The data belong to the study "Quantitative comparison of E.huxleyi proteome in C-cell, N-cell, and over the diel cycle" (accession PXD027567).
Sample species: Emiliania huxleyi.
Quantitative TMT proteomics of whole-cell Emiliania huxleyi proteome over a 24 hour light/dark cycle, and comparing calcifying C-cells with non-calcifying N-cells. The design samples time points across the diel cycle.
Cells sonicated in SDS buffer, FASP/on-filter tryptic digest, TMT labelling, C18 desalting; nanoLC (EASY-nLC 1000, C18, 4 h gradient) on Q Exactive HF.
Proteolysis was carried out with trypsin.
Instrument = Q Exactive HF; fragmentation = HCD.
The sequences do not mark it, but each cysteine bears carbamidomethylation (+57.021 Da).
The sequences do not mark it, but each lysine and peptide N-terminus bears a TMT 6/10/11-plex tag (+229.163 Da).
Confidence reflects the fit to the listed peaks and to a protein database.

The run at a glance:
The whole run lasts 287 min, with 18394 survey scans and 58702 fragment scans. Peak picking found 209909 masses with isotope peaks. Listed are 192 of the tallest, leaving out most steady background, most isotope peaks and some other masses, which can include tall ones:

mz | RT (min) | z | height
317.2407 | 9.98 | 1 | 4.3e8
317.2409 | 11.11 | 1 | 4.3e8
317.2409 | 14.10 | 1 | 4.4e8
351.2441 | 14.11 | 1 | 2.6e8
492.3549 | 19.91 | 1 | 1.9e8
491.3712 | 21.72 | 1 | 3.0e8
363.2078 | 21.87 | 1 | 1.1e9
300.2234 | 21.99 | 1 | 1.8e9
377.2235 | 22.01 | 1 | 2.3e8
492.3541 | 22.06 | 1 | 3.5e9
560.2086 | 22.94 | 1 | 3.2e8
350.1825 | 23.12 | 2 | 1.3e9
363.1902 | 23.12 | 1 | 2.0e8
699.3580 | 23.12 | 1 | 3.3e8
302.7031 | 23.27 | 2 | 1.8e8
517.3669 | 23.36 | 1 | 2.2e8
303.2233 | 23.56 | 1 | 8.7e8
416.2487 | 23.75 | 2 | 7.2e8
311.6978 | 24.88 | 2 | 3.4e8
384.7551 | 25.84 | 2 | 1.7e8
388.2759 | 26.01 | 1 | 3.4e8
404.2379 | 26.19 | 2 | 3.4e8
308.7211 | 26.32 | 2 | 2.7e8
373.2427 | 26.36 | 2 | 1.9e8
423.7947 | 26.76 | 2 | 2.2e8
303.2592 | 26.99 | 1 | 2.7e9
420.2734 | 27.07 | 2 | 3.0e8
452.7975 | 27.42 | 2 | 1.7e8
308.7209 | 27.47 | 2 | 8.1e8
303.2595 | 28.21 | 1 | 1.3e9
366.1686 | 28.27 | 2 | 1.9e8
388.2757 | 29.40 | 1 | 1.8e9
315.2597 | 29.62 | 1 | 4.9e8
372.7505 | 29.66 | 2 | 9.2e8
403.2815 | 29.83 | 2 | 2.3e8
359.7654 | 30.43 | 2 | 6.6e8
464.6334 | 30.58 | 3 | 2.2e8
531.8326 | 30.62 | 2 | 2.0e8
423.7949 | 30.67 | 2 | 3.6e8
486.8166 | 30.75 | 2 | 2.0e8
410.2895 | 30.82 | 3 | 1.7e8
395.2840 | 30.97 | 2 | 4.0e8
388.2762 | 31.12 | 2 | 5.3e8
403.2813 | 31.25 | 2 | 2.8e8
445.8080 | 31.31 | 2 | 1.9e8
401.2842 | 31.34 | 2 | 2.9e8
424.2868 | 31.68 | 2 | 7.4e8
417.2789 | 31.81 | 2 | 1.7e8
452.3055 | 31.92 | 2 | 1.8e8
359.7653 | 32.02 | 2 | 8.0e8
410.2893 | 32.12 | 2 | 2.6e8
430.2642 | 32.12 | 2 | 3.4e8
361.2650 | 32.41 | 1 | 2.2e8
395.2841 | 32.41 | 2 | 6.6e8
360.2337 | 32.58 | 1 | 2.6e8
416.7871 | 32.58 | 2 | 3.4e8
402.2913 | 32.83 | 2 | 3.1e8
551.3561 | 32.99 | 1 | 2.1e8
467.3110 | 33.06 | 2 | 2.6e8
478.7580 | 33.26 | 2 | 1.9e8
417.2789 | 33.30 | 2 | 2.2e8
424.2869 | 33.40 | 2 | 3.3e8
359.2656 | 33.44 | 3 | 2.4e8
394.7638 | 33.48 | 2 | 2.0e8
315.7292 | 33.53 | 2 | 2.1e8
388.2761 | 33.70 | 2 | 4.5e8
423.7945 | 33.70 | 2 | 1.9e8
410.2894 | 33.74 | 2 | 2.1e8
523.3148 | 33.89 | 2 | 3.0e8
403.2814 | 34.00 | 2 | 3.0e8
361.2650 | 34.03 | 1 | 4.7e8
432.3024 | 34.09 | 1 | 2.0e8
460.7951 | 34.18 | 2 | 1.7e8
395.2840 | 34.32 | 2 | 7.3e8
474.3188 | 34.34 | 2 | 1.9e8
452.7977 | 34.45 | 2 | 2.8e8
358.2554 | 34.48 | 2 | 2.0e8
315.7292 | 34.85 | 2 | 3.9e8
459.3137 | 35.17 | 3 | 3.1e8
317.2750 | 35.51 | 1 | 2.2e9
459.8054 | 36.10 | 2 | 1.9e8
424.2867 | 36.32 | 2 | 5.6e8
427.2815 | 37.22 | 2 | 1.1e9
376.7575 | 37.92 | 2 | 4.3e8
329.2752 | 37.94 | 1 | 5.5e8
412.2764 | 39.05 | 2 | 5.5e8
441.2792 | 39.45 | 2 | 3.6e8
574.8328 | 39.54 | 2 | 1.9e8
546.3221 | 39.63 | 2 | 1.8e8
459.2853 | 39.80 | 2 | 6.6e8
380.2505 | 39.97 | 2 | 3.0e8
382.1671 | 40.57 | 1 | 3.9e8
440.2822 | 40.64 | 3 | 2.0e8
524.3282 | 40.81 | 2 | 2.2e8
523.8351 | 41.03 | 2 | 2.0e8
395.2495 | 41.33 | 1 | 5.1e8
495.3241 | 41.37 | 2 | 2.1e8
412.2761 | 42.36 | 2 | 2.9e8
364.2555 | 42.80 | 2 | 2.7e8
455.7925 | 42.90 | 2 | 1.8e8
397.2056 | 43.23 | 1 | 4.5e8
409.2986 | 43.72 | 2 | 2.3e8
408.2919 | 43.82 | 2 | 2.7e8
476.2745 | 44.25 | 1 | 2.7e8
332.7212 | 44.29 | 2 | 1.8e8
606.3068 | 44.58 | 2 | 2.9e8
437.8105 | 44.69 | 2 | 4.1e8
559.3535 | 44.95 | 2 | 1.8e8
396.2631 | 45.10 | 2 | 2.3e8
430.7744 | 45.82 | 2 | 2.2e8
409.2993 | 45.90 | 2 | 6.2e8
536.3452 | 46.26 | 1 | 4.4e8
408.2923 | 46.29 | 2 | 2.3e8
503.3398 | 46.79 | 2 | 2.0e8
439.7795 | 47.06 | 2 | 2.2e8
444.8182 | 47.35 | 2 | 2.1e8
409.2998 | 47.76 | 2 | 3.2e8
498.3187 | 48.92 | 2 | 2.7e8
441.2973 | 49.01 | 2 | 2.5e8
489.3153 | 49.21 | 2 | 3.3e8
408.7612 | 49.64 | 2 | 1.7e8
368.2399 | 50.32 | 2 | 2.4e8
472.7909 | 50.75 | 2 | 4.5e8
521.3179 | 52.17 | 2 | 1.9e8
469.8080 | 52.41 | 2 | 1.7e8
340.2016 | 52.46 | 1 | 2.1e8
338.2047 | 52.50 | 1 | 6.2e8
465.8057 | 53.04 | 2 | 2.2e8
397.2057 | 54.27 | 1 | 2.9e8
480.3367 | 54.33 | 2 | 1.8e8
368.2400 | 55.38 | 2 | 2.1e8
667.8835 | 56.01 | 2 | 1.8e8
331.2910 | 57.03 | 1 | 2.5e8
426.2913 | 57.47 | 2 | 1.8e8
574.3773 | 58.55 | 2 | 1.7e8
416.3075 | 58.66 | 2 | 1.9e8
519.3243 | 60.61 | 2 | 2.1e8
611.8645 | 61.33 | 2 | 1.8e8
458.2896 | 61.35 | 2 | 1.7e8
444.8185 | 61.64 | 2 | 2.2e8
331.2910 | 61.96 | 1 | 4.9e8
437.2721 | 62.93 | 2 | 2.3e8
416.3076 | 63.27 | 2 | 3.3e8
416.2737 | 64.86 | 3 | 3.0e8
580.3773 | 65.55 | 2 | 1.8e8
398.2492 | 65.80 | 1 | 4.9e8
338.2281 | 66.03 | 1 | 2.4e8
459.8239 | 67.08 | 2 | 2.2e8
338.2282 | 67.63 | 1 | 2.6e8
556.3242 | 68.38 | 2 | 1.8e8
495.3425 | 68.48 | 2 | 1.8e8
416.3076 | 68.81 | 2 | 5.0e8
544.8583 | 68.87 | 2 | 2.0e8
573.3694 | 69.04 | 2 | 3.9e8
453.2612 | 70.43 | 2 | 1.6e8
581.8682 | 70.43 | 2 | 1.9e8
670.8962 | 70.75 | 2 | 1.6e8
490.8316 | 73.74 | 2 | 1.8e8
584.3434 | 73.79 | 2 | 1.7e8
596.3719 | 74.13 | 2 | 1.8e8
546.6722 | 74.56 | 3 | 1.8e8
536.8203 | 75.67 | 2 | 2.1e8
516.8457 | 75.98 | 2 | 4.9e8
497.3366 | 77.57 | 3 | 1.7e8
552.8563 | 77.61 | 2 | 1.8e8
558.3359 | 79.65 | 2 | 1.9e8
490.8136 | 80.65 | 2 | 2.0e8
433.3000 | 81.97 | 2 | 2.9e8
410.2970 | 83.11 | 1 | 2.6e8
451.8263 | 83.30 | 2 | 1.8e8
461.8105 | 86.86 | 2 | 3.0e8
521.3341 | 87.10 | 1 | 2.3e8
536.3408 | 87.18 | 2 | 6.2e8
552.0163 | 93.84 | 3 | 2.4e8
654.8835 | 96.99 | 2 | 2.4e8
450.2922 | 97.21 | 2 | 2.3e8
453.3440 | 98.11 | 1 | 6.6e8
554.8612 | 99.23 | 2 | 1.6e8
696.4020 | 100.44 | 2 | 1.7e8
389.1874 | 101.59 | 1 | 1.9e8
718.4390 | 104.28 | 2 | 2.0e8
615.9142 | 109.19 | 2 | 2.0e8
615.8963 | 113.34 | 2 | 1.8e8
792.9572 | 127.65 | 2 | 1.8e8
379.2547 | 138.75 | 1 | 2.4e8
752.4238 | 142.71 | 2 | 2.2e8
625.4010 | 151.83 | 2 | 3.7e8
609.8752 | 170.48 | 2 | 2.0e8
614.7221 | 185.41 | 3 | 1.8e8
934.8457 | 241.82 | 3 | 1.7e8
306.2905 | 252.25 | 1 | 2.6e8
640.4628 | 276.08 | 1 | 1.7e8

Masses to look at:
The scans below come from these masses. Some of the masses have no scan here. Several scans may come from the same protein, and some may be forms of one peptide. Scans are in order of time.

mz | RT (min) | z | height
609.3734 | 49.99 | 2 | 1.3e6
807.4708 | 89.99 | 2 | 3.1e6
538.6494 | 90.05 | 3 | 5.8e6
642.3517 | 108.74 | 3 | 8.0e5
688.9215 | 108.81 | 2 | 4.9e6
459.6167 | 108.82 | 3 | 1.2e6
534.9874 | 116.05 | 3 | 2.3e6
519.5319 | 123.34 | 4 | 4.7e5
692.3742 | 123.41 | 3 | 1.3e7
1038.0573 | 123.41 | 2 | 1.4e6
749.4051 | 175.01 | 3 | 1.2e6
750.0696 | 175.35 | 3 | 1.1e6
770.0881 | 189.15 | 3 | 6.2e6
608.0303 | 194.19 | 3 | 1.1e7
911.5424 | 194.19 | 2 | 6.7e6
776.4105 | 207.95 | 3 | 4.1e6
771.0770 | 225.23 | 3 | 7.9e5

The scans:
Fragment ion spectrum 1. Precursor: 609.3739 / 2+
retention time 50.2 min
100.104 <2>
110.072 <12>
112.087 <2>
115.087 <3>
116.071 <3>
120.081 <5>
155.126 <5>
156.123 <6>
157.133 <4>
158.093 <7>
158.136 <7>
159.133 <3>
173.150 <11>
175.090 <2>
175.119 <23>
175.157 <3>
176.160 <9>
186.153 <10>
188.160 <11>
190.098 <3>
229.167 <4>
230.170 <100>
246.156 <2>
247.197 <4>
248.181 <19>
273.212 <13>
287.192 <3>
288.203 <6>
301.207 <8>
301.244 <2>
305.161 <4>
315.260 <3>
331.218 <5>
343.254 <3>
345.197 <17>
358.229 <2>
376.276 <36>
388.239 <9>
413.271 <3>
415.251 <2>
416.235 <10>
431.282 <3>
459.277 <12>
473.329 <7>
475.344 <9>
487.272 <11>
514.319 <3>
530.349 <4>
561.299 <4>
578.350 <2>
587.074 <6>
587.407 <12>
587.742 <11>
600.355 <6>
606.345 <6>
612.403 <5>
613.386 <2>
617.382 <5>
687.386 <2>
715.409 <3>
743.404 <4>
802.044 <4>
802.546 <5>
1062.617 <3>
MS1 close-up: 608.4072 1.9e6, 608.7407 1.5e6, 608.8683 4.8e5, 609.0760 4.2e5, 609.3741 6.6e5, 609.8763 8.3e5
Candidate: TGAFHVK
Estimated confidence: 90%
Assignments:
376.276 y1
475.344 y2
612.403 y3
331.218 b1
388.239 b2
459.277 b3
606.345 b4
743.404 b5
431.282 a3
578.350 a4
715.409 a5
110.072 imm H
120.081 imm F
230.170 intact tag
Looks chimeric with: DAALSGPK [z=2] - b2 416.235, y2 473.329, b3 487.272, y3 530.349, b4 600.355, y4 617.382, b5 687.386

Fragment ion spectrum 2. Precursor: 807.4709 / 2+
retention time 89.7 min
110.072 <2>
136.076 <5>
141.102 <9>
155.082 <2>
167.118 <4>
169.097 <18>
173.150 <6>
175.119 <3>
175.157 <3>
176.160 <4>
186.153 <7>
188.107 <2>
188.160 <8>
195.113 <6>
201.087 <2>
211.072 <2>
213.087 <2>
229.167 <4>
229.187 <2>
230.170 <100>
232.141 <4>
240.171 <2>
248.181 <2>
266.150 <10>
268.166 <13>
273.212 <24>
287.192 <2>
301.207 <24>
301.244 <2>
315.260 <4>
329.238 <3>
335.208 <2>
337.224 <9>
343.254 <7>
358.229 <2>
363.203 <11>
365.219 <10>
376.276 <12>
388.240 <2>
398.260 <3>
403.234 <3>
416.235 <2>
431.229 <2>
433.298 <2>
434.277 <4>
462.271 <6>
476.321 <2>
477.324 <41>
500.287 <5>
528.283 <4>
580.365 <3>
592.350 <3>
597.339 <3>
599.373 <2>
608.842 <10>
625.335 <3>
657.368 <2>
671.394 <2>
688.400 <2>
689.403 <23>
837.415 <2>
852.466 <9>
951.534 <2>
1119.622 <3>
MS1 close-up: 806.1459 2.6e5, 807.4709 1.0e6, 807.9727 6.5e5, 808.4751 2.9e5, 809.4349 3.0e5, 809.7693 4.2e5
Candidate: APPPAVYPDTK
Estimated confidence: 99%
Assignments:
376.276 y1
477.324 y2
592.350 y3
689.403 y4
852.466 y5
951.534 y6
1119.622 y8
608.842 y9^2
657.368 y10^2
301.207 b1
398.260 b2
671.394 y4-18
273.212 a1
266.150 internal PPA
268.166 internal PAV
363.203 internal PPPA
365.219 internal PPAV
431.229 internal PAVY
462.271 internal PPPAV
528.283 internal PPAVY
625.335 internal PPPAVY
136.076 imm Y
230.170 intact tag

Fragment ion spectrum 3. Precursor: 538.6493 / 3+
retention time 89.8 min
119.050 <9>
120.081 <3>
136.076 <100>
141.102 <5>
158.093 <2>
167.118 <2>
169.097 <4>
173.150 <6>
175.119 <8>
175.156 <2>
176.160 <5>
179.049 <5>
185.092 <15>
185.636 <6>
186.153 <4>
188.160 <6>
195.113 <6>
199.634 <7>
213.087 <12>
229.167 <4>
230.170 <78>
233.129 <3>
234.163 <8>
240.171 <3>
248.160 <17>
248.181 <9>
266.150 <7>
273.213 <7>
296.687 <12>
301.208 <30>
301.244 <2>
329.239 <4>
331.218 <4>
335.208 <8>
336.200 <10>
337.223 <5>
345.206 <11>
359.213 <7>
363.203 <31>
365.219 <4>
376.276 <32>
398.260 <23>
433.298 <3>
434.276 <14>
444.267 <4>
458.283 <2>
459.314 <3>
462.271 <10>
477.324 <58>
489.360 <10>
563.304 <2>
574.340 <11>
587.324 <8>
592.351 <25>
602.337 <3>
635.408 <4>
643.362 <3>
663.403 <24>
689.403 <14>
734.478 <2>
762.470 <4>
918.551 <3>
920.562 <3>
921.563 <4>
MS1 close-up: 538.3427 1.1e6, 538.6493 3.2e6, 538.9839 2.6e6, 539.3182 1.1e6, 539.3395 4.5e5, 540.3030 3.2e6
The same neutral mass as scan 2, at another charge and at about the same time. Shared peaks include scan 2's b1, b2, y1, y2, y3 and y4.
Candidate: APPPAVYPDTK
Estimated confidence: 99%
Assignments:
376.276 y1
477.324 y2
592.351 y3
689.403 y4
345.206 y4^2
301.208 b1
398.260 b2
663.403 b5
762.470 b6
459.314 y2-18
574.340 y3-18
336.200 y4-18^2
273.213 a1
635.408 a5
734.478 a6
141.102 internal PA-28
167.118 internal PP-28
169.097 internal PA
185.092 internal PD-28
195.113 internal PP
213.087 internal PD
266.150 internal PPA
363.203 internal PPPA
365.219 internal PPAV
462.271 internal PPPAV
136.076 imm Y
230.170 intact tag

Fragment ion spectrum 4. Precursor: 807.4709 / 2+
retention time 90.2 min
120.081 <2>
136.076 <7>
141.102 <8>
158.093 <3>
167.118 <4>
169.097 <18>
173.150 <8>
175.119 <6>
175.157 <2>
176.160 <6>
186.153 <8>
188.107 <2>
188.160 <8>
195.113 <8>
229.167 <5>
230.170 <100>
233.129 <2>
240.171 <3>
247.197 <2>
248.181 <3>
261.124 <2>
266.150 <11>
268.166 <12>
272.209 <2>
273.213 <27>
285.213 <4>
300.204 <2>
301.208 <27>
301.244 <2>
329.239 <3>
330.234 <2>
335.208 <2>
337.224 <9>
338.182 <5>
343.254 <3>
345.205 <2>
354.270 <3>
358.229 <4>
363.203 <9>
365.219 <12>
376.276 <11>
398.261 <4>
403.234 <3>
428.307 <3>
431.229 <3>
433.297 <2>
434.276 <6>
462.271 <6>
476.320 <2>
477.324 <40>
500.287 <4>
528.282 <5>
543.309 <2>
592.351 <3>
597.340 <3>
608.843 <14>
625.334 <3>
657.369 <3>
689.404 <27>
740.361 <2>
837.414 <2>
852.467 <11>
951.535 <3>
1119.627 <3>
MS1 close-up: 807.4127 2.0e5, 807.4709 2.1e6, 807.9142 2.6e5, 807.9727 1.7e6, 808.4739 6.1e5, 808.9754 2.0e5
The same precursor as scan 2. Shared peaks include scan 2's y2, y3, y4, y5, y6, y8, y9^2 and y10^2.
Candidate: APPPAVYPDTK
Estimated confidence: 99%
Assignments:
376.276 y1
477.324 y2
592.351 y3
689.404 y4
852.467 y5
951.535 y6
1119.627 y8
608.843 y9^2
657.369 y10^2
301.208 b1
398.261 b2
273.213 a1
266.150 internal PPA
268.166 internal PAV
363.203 internal PPPA
365.219 internal PPAV
431.229 internal PAVY
462.271 internal PPPAV
528.282 internal PPAVY
625.334 internal PPPAVY
136.076 imm Y
230.170 intact tag

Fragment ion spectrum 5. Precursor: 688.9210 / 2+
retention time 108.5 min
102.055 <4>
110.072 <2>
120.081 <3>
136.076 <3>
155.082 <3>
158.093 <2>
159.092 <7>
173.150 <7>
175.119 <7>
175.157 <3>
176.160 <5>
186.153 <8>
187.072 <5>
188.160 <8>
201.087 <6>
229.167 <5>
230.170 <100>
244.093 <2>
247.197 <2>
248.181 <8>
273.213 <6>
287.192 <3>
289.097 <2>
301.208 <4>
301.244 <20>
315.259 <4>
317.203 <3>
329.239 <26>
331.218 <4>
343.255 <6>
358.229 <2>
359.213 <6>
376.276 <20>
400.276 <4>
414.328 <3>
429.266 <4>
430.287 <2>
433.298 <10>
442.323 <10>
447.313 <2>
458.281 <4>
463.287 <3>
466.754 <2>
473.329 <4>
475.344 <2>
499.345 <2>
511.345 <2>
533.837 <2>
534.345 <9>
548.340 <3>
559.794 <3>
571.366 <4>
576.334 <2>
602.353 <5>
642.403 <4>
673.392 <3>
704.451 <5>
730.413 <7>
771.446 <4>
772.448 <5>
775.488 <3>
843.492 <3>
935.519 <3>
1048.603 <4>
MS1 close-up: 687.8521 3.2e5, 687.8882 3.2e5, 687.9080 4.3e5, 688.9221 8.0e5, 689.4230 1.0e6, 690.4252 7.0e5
Candidate: VICAGITGK
Estimated confidence: 99%
Assignments:
376.276 y1
433.298 y2
534.345 y3
704.451 y5
775.488 y6
935.519 y7
1048.603 y8
329.239 b1
442.323 b2
602.353 b3
673.392 b4
730.413 b5
843.492 b6
301.244 a1
414.328 a2
289.097 internal CAG
230.170 intact tag

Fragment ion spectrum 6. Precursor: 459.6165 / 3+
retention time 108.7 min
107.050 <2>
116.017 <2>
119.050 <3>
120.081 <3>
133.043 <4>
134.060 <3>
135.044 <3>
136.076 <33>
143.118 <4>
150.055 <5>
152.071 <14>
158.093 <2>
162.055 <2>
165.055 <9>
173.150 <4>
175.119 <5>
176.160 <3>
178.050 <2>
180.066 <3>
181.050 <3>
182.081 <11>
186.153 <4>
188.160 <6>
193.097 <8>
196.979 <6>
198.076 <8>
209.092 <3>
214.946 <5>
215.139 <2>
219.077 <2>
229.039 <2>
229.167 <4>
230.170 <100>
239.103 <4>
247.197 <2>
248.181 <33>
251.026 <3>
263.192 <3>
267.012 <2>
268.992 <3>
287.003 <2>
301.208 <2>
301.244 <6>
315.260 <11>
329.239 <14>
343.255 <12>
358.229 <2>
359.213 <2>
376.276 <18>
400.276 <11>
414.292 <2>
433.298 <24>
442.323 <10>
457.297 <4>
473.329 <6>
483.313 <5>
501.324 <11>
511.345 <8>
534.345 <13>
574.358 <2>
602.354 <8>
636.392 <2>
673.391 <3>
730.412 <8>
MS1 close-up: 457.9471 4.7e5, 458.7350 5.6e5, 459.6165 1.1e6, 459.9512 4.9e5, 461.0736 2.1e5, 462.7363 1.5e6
The same neutral mass as scan 5, in a different charge state and at about the same time. Shared peaks include that scan's b1, b2, b3, b4, b5, y1, y2 and y3.
Candidate: VICAGITGK
Estimated confidence: 99%
Assignments:
376.276 y1
433.298 y2
534.345 y3
329.239 b1
442.323 b2
602.354 b3
673.391 b4
730.412 b5
301.244 a1
574.358 a3
133.043 imm C(cam)
230.170 intact tag

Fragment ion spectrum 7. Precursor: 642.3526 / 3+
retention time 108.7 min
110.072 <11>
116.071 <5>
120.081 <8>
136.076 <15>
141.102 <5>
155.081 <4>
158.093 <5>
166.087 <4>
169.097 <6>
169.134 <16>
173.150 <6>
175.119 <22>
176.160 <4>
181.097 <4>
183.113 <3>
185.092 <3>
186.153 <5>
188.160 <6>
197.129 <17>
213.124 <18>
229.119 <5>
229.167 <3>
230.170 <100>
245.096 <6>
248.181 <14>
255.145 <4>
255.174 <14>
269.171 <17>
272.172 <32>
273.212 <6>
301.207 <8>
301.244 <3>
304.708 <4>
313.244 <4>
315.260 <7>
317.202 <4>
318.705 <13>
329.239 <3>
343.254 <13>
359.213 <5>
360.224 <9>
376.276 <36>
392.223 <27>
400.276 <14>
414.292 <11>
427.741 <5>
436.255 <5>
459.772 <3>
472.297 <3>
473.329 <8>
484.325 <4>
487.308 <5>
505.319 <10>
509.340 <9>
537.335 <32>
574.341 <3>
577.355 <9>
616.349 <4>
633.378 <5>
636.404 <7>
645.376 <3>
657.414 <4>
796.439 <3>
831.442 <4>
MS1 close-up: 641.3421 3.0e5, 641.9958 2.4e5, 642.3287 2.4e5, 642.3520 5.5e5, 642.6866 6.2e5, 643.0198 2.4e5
Candidate: LGHVM[Oxidation]AQFYQEK
Estimated confidence: 99%
Assignments:
376.276 y1
505.319 y2
633.378 y3
796.439 y4
343.254 b1
400.276 b2
537.335 b3
269.171 b3^2
636.404 b4
318.705 b4^2
392.223 b5^2
427.741 b6^2
487.308 y2-18
616.349 y3-17
315.260 a1
509.340 a3
110.072 imm H
120.081 imm F
136.076 imm Y
230.170 intact tag

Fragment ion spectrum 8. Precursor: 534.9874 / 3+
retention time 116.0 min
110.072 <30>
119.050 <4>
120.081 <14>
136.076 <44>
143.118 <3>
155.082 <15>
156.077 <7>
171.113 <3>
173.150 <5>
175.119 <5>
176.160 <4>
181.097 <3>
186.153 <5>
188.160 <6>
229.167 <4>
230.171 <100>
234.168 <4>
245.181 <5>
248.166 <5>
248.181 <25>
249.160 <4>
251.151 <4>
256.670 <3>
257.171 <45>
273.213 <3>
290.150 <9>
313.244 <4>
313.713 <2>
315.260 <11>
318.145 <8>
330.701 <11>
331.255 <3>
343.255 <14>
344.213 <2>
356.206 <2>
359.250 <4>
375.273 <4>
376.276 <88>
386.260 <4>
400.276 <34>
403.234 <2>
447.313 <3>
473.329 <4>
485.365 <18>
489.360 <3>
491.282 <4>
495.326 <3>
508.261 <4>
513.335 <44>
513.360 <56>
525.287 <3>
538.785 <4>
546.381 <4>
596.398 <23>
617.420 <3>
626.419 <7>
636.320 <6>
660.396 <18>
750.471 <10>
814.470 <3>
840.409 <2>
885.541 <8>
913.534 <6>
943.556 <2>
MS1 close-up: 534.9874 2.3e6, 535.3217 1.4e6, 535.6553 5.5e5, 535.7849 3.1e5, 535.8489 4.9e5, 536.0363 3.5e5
Candidate: IGIM[Oxidation]PGYIHK
Estimated confidence: 99%
Assignments:
376.276 y1
513.335 y2
257.171 y2^2
626.419 y3
313.713 y3^2
943.556 y6
343.255 b1
400.276 b2
513.360 b3
660.396 b4
814.470 b6
359.250 y1-17
495.326 y2-18
596.398 b4-64
750.471 b6-64
913.534 b7-64
315.260 a1
485.365 a3
143.118 internal GI-28
155.082 internal PG
171.113 internal GI
251.151 internal IH
318.145 internal PGY
110.072 imm H
136.076 imm Y
230.171 intact tag

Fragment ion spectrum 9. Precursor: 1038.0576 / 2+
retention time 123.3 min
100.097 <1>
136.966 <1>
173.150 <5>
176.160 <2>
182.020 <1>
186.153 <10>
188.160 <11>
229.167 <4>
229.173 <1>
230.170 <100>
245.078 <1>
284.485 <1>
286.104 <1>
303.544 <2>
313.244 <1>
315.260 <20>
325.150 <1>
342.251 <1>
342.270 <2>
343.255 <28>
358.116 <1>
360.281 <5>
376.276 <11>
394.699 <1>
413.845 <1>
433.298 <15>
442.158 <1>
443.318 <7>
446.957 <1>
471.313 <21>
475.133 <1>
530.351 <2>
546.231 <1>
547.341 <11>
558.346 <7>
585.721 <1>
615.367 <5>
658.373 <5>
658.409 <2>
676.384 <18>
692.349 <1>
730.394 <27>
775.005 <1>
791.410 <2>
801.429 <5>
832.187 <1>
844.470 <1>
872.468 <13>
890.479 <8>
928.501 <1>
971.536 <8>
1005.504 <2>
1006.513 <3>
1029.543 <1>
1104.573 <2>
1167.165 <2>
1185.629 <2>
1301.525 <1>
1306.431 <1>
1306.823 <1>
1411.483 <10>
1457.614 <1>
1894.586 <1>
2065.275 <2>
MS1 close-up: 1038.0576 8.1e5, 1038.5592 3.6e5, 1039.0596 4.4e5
Candidate: LQSGDAAVVDVDENGK
Estimated confidence: 99%
Assignments:
376.276 y1
433.298 y2
547.341 y3
676.384 y4
791.410 y5
890.479 y6
1005.504 y7
1104.573 y8
343.255 b1
471.313 b2
558.346 b3
615.367 b4
730.394 b5
801.429 b6
872.468 b7
971.536 b8
1185.629 b10
658.373 y4-18
315.260 a1
443.318 a2
530.351 a3
844.470 a7
1029.543 precursor-17^2
245.078 internal DE
230.170 intact tag

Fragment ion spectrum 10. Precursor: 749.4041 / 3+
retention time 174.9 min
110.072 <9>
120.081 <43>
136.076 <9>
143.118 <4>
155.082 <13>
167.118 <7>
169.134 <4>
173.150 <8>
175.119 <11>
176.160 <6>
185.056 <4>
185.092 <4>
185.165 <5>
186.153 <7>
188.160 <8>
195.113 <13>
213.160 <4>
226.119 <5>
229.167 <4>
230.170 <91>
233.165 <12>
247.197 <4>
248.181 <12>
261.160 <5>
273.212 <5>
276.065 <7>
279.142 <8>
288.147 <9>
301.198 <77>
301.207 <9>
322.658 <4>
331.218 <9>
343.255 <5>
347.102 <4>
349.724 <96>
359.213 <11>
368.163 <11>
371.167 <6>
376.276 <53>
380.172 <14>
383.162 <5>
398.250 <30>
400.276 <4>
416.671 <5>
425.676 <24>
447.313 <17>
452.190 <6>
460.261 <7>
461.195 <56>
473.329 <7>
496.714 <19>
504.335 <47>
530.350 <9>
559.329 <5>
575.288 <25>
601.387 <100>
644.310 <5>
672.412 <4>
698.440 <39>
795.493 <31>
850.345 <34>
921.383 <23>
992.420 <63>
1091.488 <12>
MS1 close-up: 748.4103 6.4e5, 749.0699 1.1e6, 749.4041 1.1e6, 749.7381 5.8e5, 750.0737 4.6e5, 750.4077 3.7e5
Candidate: ETDCDAAVLFVPPPGAK as its M+1 isotope
Estimated confidence: 99%
Assignments:
376.276 y1
447.313 y2
504.335 y3
601.387 y4
301.198 y4^2
698.440 y5
349.724 y5^2
795.493 y6
398.250 y6^2
359.213 b1
460.261 b2
575.288 b3
850.345 b5
921.383 b6
992.420 b7
1091.488 b8
331.218 a1
155.082 internal PG
167.118 internal PP-28
185.165 internal VL-28
195.113 internal PP
213.160 internal VL
226.119 internal PGA
233.165 internal LF-28
261.160 internal LF
276.065 internal DC
347.102 internal CDA
120.081 imm F
230.170 intact tag

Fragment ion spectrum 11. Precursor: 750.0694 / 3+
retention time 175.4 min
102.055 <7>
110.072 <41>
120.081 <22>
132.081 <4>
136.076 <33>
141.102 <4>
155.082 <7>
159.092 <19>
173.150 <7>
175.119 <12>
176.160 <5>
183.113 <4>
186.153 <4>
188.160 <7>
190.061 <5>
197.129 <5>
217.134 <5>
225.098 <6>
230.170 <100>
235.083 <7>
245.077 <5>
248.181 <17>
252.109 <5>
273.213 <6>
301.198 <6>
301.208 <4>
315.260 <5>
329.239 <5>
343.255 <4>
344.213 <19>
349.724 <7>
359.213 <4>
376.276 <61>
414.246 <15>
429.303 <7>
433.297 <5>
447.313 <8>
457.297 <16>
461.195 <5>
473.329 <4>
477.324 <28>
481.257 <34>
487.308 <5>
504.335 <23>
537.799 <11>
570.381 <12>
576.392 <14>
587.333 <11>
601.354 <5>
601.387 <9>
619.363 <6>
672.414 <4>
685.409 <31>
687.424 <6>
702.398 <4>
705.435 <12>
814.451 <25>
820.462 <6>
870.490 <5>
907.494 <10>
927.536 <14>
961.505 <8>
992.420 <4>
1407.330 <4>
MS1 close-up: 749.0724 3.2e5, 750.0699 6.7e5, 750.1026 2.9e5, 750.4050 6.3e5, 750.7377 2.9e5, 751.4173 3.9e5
Candidate: ETDCDAAVLFVPPPGAK as its M+3 isotope
Estimated confidence: 70%
Also possible: none of these (prob. 30%)
Assignments:
376.276 y1
447.313 y2
504.335 y3
601.387 y4
301.198 y4^2
349.724 y5^2
359.213 b1
992.420 b7
429.303 y2-18
487.308 y3-17
102.055 imm E
120.081 imm F
230.170 intact tag

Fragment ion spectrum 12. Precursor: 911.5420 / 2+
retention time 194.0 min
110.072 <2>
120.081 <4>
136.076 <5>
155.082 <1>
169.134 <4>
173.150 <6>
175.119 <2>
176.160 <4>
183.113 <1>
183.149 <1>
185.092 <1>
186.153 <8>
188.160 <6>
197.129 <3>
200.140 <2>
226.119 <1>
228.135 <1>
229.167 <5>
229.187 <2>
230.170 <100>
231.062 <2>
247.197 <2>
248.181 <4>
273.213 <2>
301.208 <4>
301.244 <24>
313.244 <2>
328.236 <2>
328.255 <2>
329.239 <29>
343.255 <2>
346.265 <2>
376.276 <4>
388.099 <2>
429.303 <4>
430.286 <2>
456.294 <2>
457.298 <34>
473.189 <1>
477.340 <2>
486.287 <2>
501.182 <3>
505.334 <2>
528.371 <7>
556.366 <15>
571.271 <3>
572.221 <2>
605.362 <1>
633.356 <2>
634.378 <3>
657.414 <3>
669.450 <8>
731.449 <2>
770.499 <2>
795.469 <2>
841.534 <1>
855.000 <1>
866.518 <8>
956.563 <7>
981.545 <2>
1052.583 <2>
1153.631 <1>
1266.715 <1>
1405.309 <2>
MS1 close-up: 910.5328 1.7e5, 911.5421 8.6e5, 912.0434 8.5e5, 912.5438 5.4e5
Candidate: VQVLTADKFETL
Estimated confidence: 99%
Assignments:
866.518 y5
981.545 y6
1052.583 y7
1153.631 y8
1266.715 y9
329.239 b1
457.298 b2
556.366 b3
669.450 b4
770.499 b5
841.534 b6
956.563 b7
657.414 b8^2
795.469 b10^2
301.244 a1
429.303 a2
528.371 a3
200.140 internal QV-28
228.135 internal QV
477.340 internal KF-28
505.334 internal KF
634.378 internal KFE
120.081 imm F
230.170 intact tag

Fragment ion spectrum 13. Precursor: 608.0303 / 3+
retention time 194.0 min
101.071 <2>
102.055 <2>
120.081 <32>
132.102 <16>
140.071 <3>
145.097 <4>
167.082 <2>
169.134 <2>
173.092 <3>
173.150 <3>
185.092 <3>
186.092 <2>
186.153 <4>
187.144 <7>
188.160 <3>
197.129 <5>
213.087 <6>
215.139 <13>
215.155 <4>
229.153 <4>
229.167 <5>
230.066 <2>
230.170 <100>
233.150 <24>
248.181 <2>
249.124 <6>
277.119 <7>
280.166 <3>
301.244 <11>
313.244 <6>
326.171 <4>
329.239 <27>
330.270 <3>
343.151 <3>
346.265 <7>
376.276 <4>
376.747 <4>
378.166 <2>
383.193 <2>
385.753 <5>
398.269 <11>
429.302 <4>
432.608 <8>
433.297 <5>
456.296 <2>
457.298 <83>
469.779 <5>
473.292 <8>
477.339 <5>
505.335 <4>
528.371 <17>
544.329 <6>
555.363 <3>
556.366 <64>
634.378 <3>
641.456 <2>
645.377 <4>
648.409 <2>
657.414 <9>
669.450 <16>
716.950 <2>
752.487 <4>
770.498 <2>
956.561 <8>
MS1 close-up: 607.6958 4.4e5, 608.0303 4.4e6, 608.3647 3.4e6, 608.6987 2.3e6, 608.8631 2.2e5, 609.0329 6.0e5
Same neutral mass as scan 12, at another charge and at about the same time. The peaks in common include that scan's b1, b2, b3, b4, b5, b7 and b8^2.
Candidate: VQVLTADKFETL
Estimated confidence: 99%
Assignments:
132.102 y1
233.150 y2
329.239 b1
457.298 b2
556.366 b3
669.450 b4
770.498 b5
956.561 b7
657.414 b8^2
215.139 y2-18
752.487 b5-18
648.409 b8-18^2
301.244 a1
429.302 a2
528.371 a3
641.456 a4
145.097 internal TA-28
173.092 internal TA
249.124 internal FE-28
277.119 internal FE
378.166 internal FET
473.292 internal DK
477.339 internal KF-28
505.335 internal KF
544.329 internal ADK
634.378 internal KFE
645.377 internal TADK
101.071 imm Q
102.055 imm E
120.081 imm F
230.170 intact tag

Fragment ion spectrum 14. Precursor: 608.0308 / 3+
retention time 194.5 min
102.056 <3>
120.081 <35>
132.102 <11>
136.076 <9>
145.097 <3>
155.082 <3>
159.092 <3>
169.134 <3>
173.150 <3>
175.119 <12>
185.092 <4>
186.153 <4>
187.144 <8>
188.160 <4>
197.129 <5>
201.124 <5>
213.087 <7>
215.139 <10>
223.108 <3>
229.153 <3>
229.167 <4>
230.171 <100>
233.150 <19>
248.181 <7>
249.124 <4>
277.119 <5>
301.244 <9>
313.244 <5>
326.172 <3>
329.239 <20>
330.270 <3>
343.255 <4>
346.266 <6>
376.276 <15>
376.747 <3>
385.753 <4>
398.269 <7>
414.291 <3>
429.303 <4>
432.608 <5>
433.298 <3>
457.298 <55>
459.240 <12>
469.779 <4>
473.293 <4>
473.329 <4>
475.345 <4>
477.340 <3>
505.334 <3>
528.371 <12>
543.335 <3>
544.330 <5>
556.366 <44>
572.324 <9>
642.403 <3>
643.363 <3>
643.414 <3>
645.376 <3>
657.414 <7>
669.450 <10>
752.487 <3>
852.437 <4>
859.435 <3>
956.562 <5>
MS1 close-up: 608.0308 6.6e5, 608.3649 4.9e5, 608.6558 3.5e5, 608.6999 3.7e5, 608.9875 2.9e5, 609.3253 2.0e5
The same neutral mass as scan 12, in a different charge state. The peaks in common include that scan's b1, b2, b3, b4, b7 and b8^2.
Candidate: VQVLTADKFETL
Estimated confidence: 99%
Assignments:
132.102 y1
233.150 y2
329.239 b1
457.298 b2
556.366 b3
669.450 b4
956.562 b7
657.414 b8^2
215.139 y2-18
752.487 b5-18
301.244 a1
429.303 a2
528.371 a3
249.124 internal FE-28
277.119 internal FE
473.293 internal DK
477.340 internal KF-28
505.334 internal KF
544.330 internal ADK
645.376 internal TADK
102.056 imm E
120.081 imm F
230.171 intact tag

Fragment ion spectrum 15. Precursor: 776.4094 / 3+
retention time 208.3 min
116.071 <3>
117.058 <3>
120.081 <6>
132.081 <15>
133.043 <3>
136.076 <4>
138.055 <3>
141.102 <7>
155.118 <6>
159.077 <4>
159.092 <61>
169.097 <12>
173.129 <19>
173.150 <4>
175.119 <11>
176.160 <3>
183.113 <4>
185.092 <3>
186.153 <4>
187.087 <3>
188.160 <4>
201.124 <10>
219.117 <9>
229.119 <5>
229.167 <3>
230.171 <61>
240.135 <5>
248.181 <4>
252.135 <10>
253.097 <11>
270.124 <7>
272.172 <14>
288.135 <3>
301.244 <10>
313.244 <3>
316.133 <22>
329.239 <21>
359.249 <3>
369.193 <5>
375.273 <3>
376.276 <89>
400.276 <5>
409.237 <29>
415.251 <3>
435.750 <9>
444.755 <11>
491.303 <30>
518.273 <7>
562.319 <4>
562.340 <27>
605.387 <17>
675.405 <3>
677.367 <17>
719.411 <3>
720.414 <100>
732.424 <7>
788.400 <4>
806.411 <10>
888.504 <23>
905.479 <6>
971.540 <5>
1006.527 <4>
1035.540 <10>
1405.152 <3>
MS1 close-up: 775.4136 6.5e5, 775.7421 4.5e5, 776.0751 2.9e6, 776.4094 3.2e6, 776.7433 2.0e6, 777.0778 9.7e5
Candidate: VYLDPAM[Oxidation]VWTVEDADK as its M+1 isotope
Estimated confidence: 99%
Assignments:
376.276 y1
491.303 y2
562.340 y3
677.367 y4
806.411 y5
905.479 y6
1006.527 y7
329.239 b1
605.387 b3
720.414 b4
888.504 b6
1035.540 b7
359.249 y1-17
788.400 y5-18
971.540 b7-64
301.244 a1
141.102 internal PA-28
169.097 internal PA
173.129 internal TV-28
183.113 internal TV-18
201.124 internal TV
229.119 internal LD
270.124 internal WT-18
288.135 internal WT
316.133 internal PAM[Oxidation]
136.076 imm Y
159.092 imm W
230.171 intact tag

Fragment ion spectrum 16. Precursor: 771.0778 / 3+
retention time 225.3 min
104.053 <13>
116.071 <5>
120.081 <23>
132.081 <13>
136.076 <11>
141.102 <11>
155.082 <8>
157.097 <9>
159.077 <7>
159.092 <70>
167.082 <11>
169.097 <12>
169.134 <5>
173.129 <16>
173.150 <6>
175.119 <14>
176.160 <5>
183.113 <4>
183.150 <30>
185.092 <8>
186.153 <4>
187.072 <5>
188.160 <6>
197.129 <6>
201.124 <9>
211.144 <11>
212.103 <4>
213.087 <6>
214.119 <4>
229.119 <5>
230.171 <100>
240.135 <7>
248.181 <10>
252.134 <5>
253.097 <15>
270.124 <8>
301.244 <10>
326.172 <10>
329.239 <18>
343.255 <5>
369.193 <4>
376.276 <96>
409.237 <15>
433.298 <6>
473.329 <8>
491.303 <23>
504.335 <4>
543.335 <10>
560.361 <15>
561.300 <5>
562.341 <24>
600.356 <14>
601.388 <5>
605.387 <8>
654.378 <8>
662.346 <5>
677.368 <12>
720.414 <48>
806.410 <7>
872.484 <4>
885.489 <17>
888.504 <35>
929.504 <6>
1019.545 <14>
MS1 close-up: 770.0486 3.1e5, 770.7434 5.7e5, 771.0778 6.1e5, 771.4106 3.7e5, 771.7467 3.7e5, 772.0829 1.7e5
Candidate: VYLDPAMVWTVEDADK as its M+1 isotope
Estimated confidence: 99%
Assignments:
376.276 y1
491.303 y2
562.341 y3
677.368 y4
806.410 y5
329.239 b1
605.387 b3
720.414 b4
888.504 b6
1019.545 b7
301.244 a1
141.102 internal PA-28
159.077 internal DA-28
169.097 internal PA
173.129 internal TV-28
183.113 internal TV-18
185.092 internal DP-28
187.072 internal DA
201.124 internal TV
213.087 internal DP
229.119 internal LD
326.172 internal LDP
104.053 imm M
136.076 imm Y
159.092 imm W
230.171 intact tag

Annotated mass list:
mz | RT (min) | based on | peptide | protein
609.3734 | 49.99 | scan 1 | TGAFHVK | Alpha subunit of succinate-CoA ligase (R1FPQ8)
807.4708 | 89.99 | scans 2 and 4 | APPPAVYPDTK | Alpha subunit of succinate-CoA ligase (R1FPQ8)
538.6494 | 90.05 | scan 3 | APPPAVYPDTK | Alpha subunit of succinate-CoA ligase (R1FPQ8)
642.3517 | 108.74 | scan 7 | LGHVM[Oxidation]AQFYQEK | Alpha subunit of succinate-CoA ligase (R1FPQ8)
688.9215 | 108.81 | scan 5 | VICAGITGK | Alpha subunit of succinate-CoA ligase (R1FPQ8)
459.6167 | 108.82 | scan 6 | VICAGITGK | Alpha subunit of succinate-CoA ligase (R1FPQ8)
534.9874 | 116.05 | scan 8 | IGIM[Oxidation]PGYIHK | Alpha subunit of succinate-CoA ligase (R1FPQ8)
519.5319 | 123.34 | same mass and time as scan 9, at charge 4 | LQSGDAAVVDVDENGK | clpC
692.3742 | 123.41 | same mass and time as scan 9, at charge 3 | LQSGDAAVVDVDENGK | clpC
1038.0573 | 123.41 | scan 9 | LQSGDAAVVDVDENGK | clpC
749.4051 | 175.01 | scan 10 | ETDCDAAVLFVPPPGAK as its M+1 isotope | Alpha subunit of succinate-CoA ligase (R1FPQ8)
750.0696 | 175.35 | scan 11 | ETDCDAAVLFVPPPGAK as its M+3 isotope (uncertain) | Alpha subunit of succinate-CoA ligase (R1FPQ8), if the peptide is right
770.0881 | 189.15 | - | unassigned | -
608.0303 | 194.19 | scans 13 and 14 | VQVLTADKFETL | clpC
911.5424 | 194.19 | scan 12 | VQVLTADKFETL | clpC
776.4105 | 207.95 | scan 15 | VYLDPAM[Oxidation]VWTVEDADK as its M+1 isotope | Alpha subunit of succinate-CoA ligase (R1FPQ8)
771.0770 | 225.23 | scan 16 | VYLDPAMVWTVEDADK as its M+1 isotope | Alpha subunit of succinate-CoA ligase (R1FPQ8)

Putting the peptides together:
- Scans 1, 2, 3, 4, 5, 6, 7, 8, 10, 15 and 16: 7 peptides of Alpha subunit of succinate-CoA ligase (EMIHUDRAFT_417649, R1FPQ8). These scans cover residues 41-67, 110-126, 199-208, 359-370 and 376-391 of its 392 residues. Scan 11 may belong here too.
- Scans 9, 12, 13 and 14: 2 peptides of Clp protease ATP binding subunit (clpC, Q4G3D0). These scans cover residues 790-817 of its 817 residues.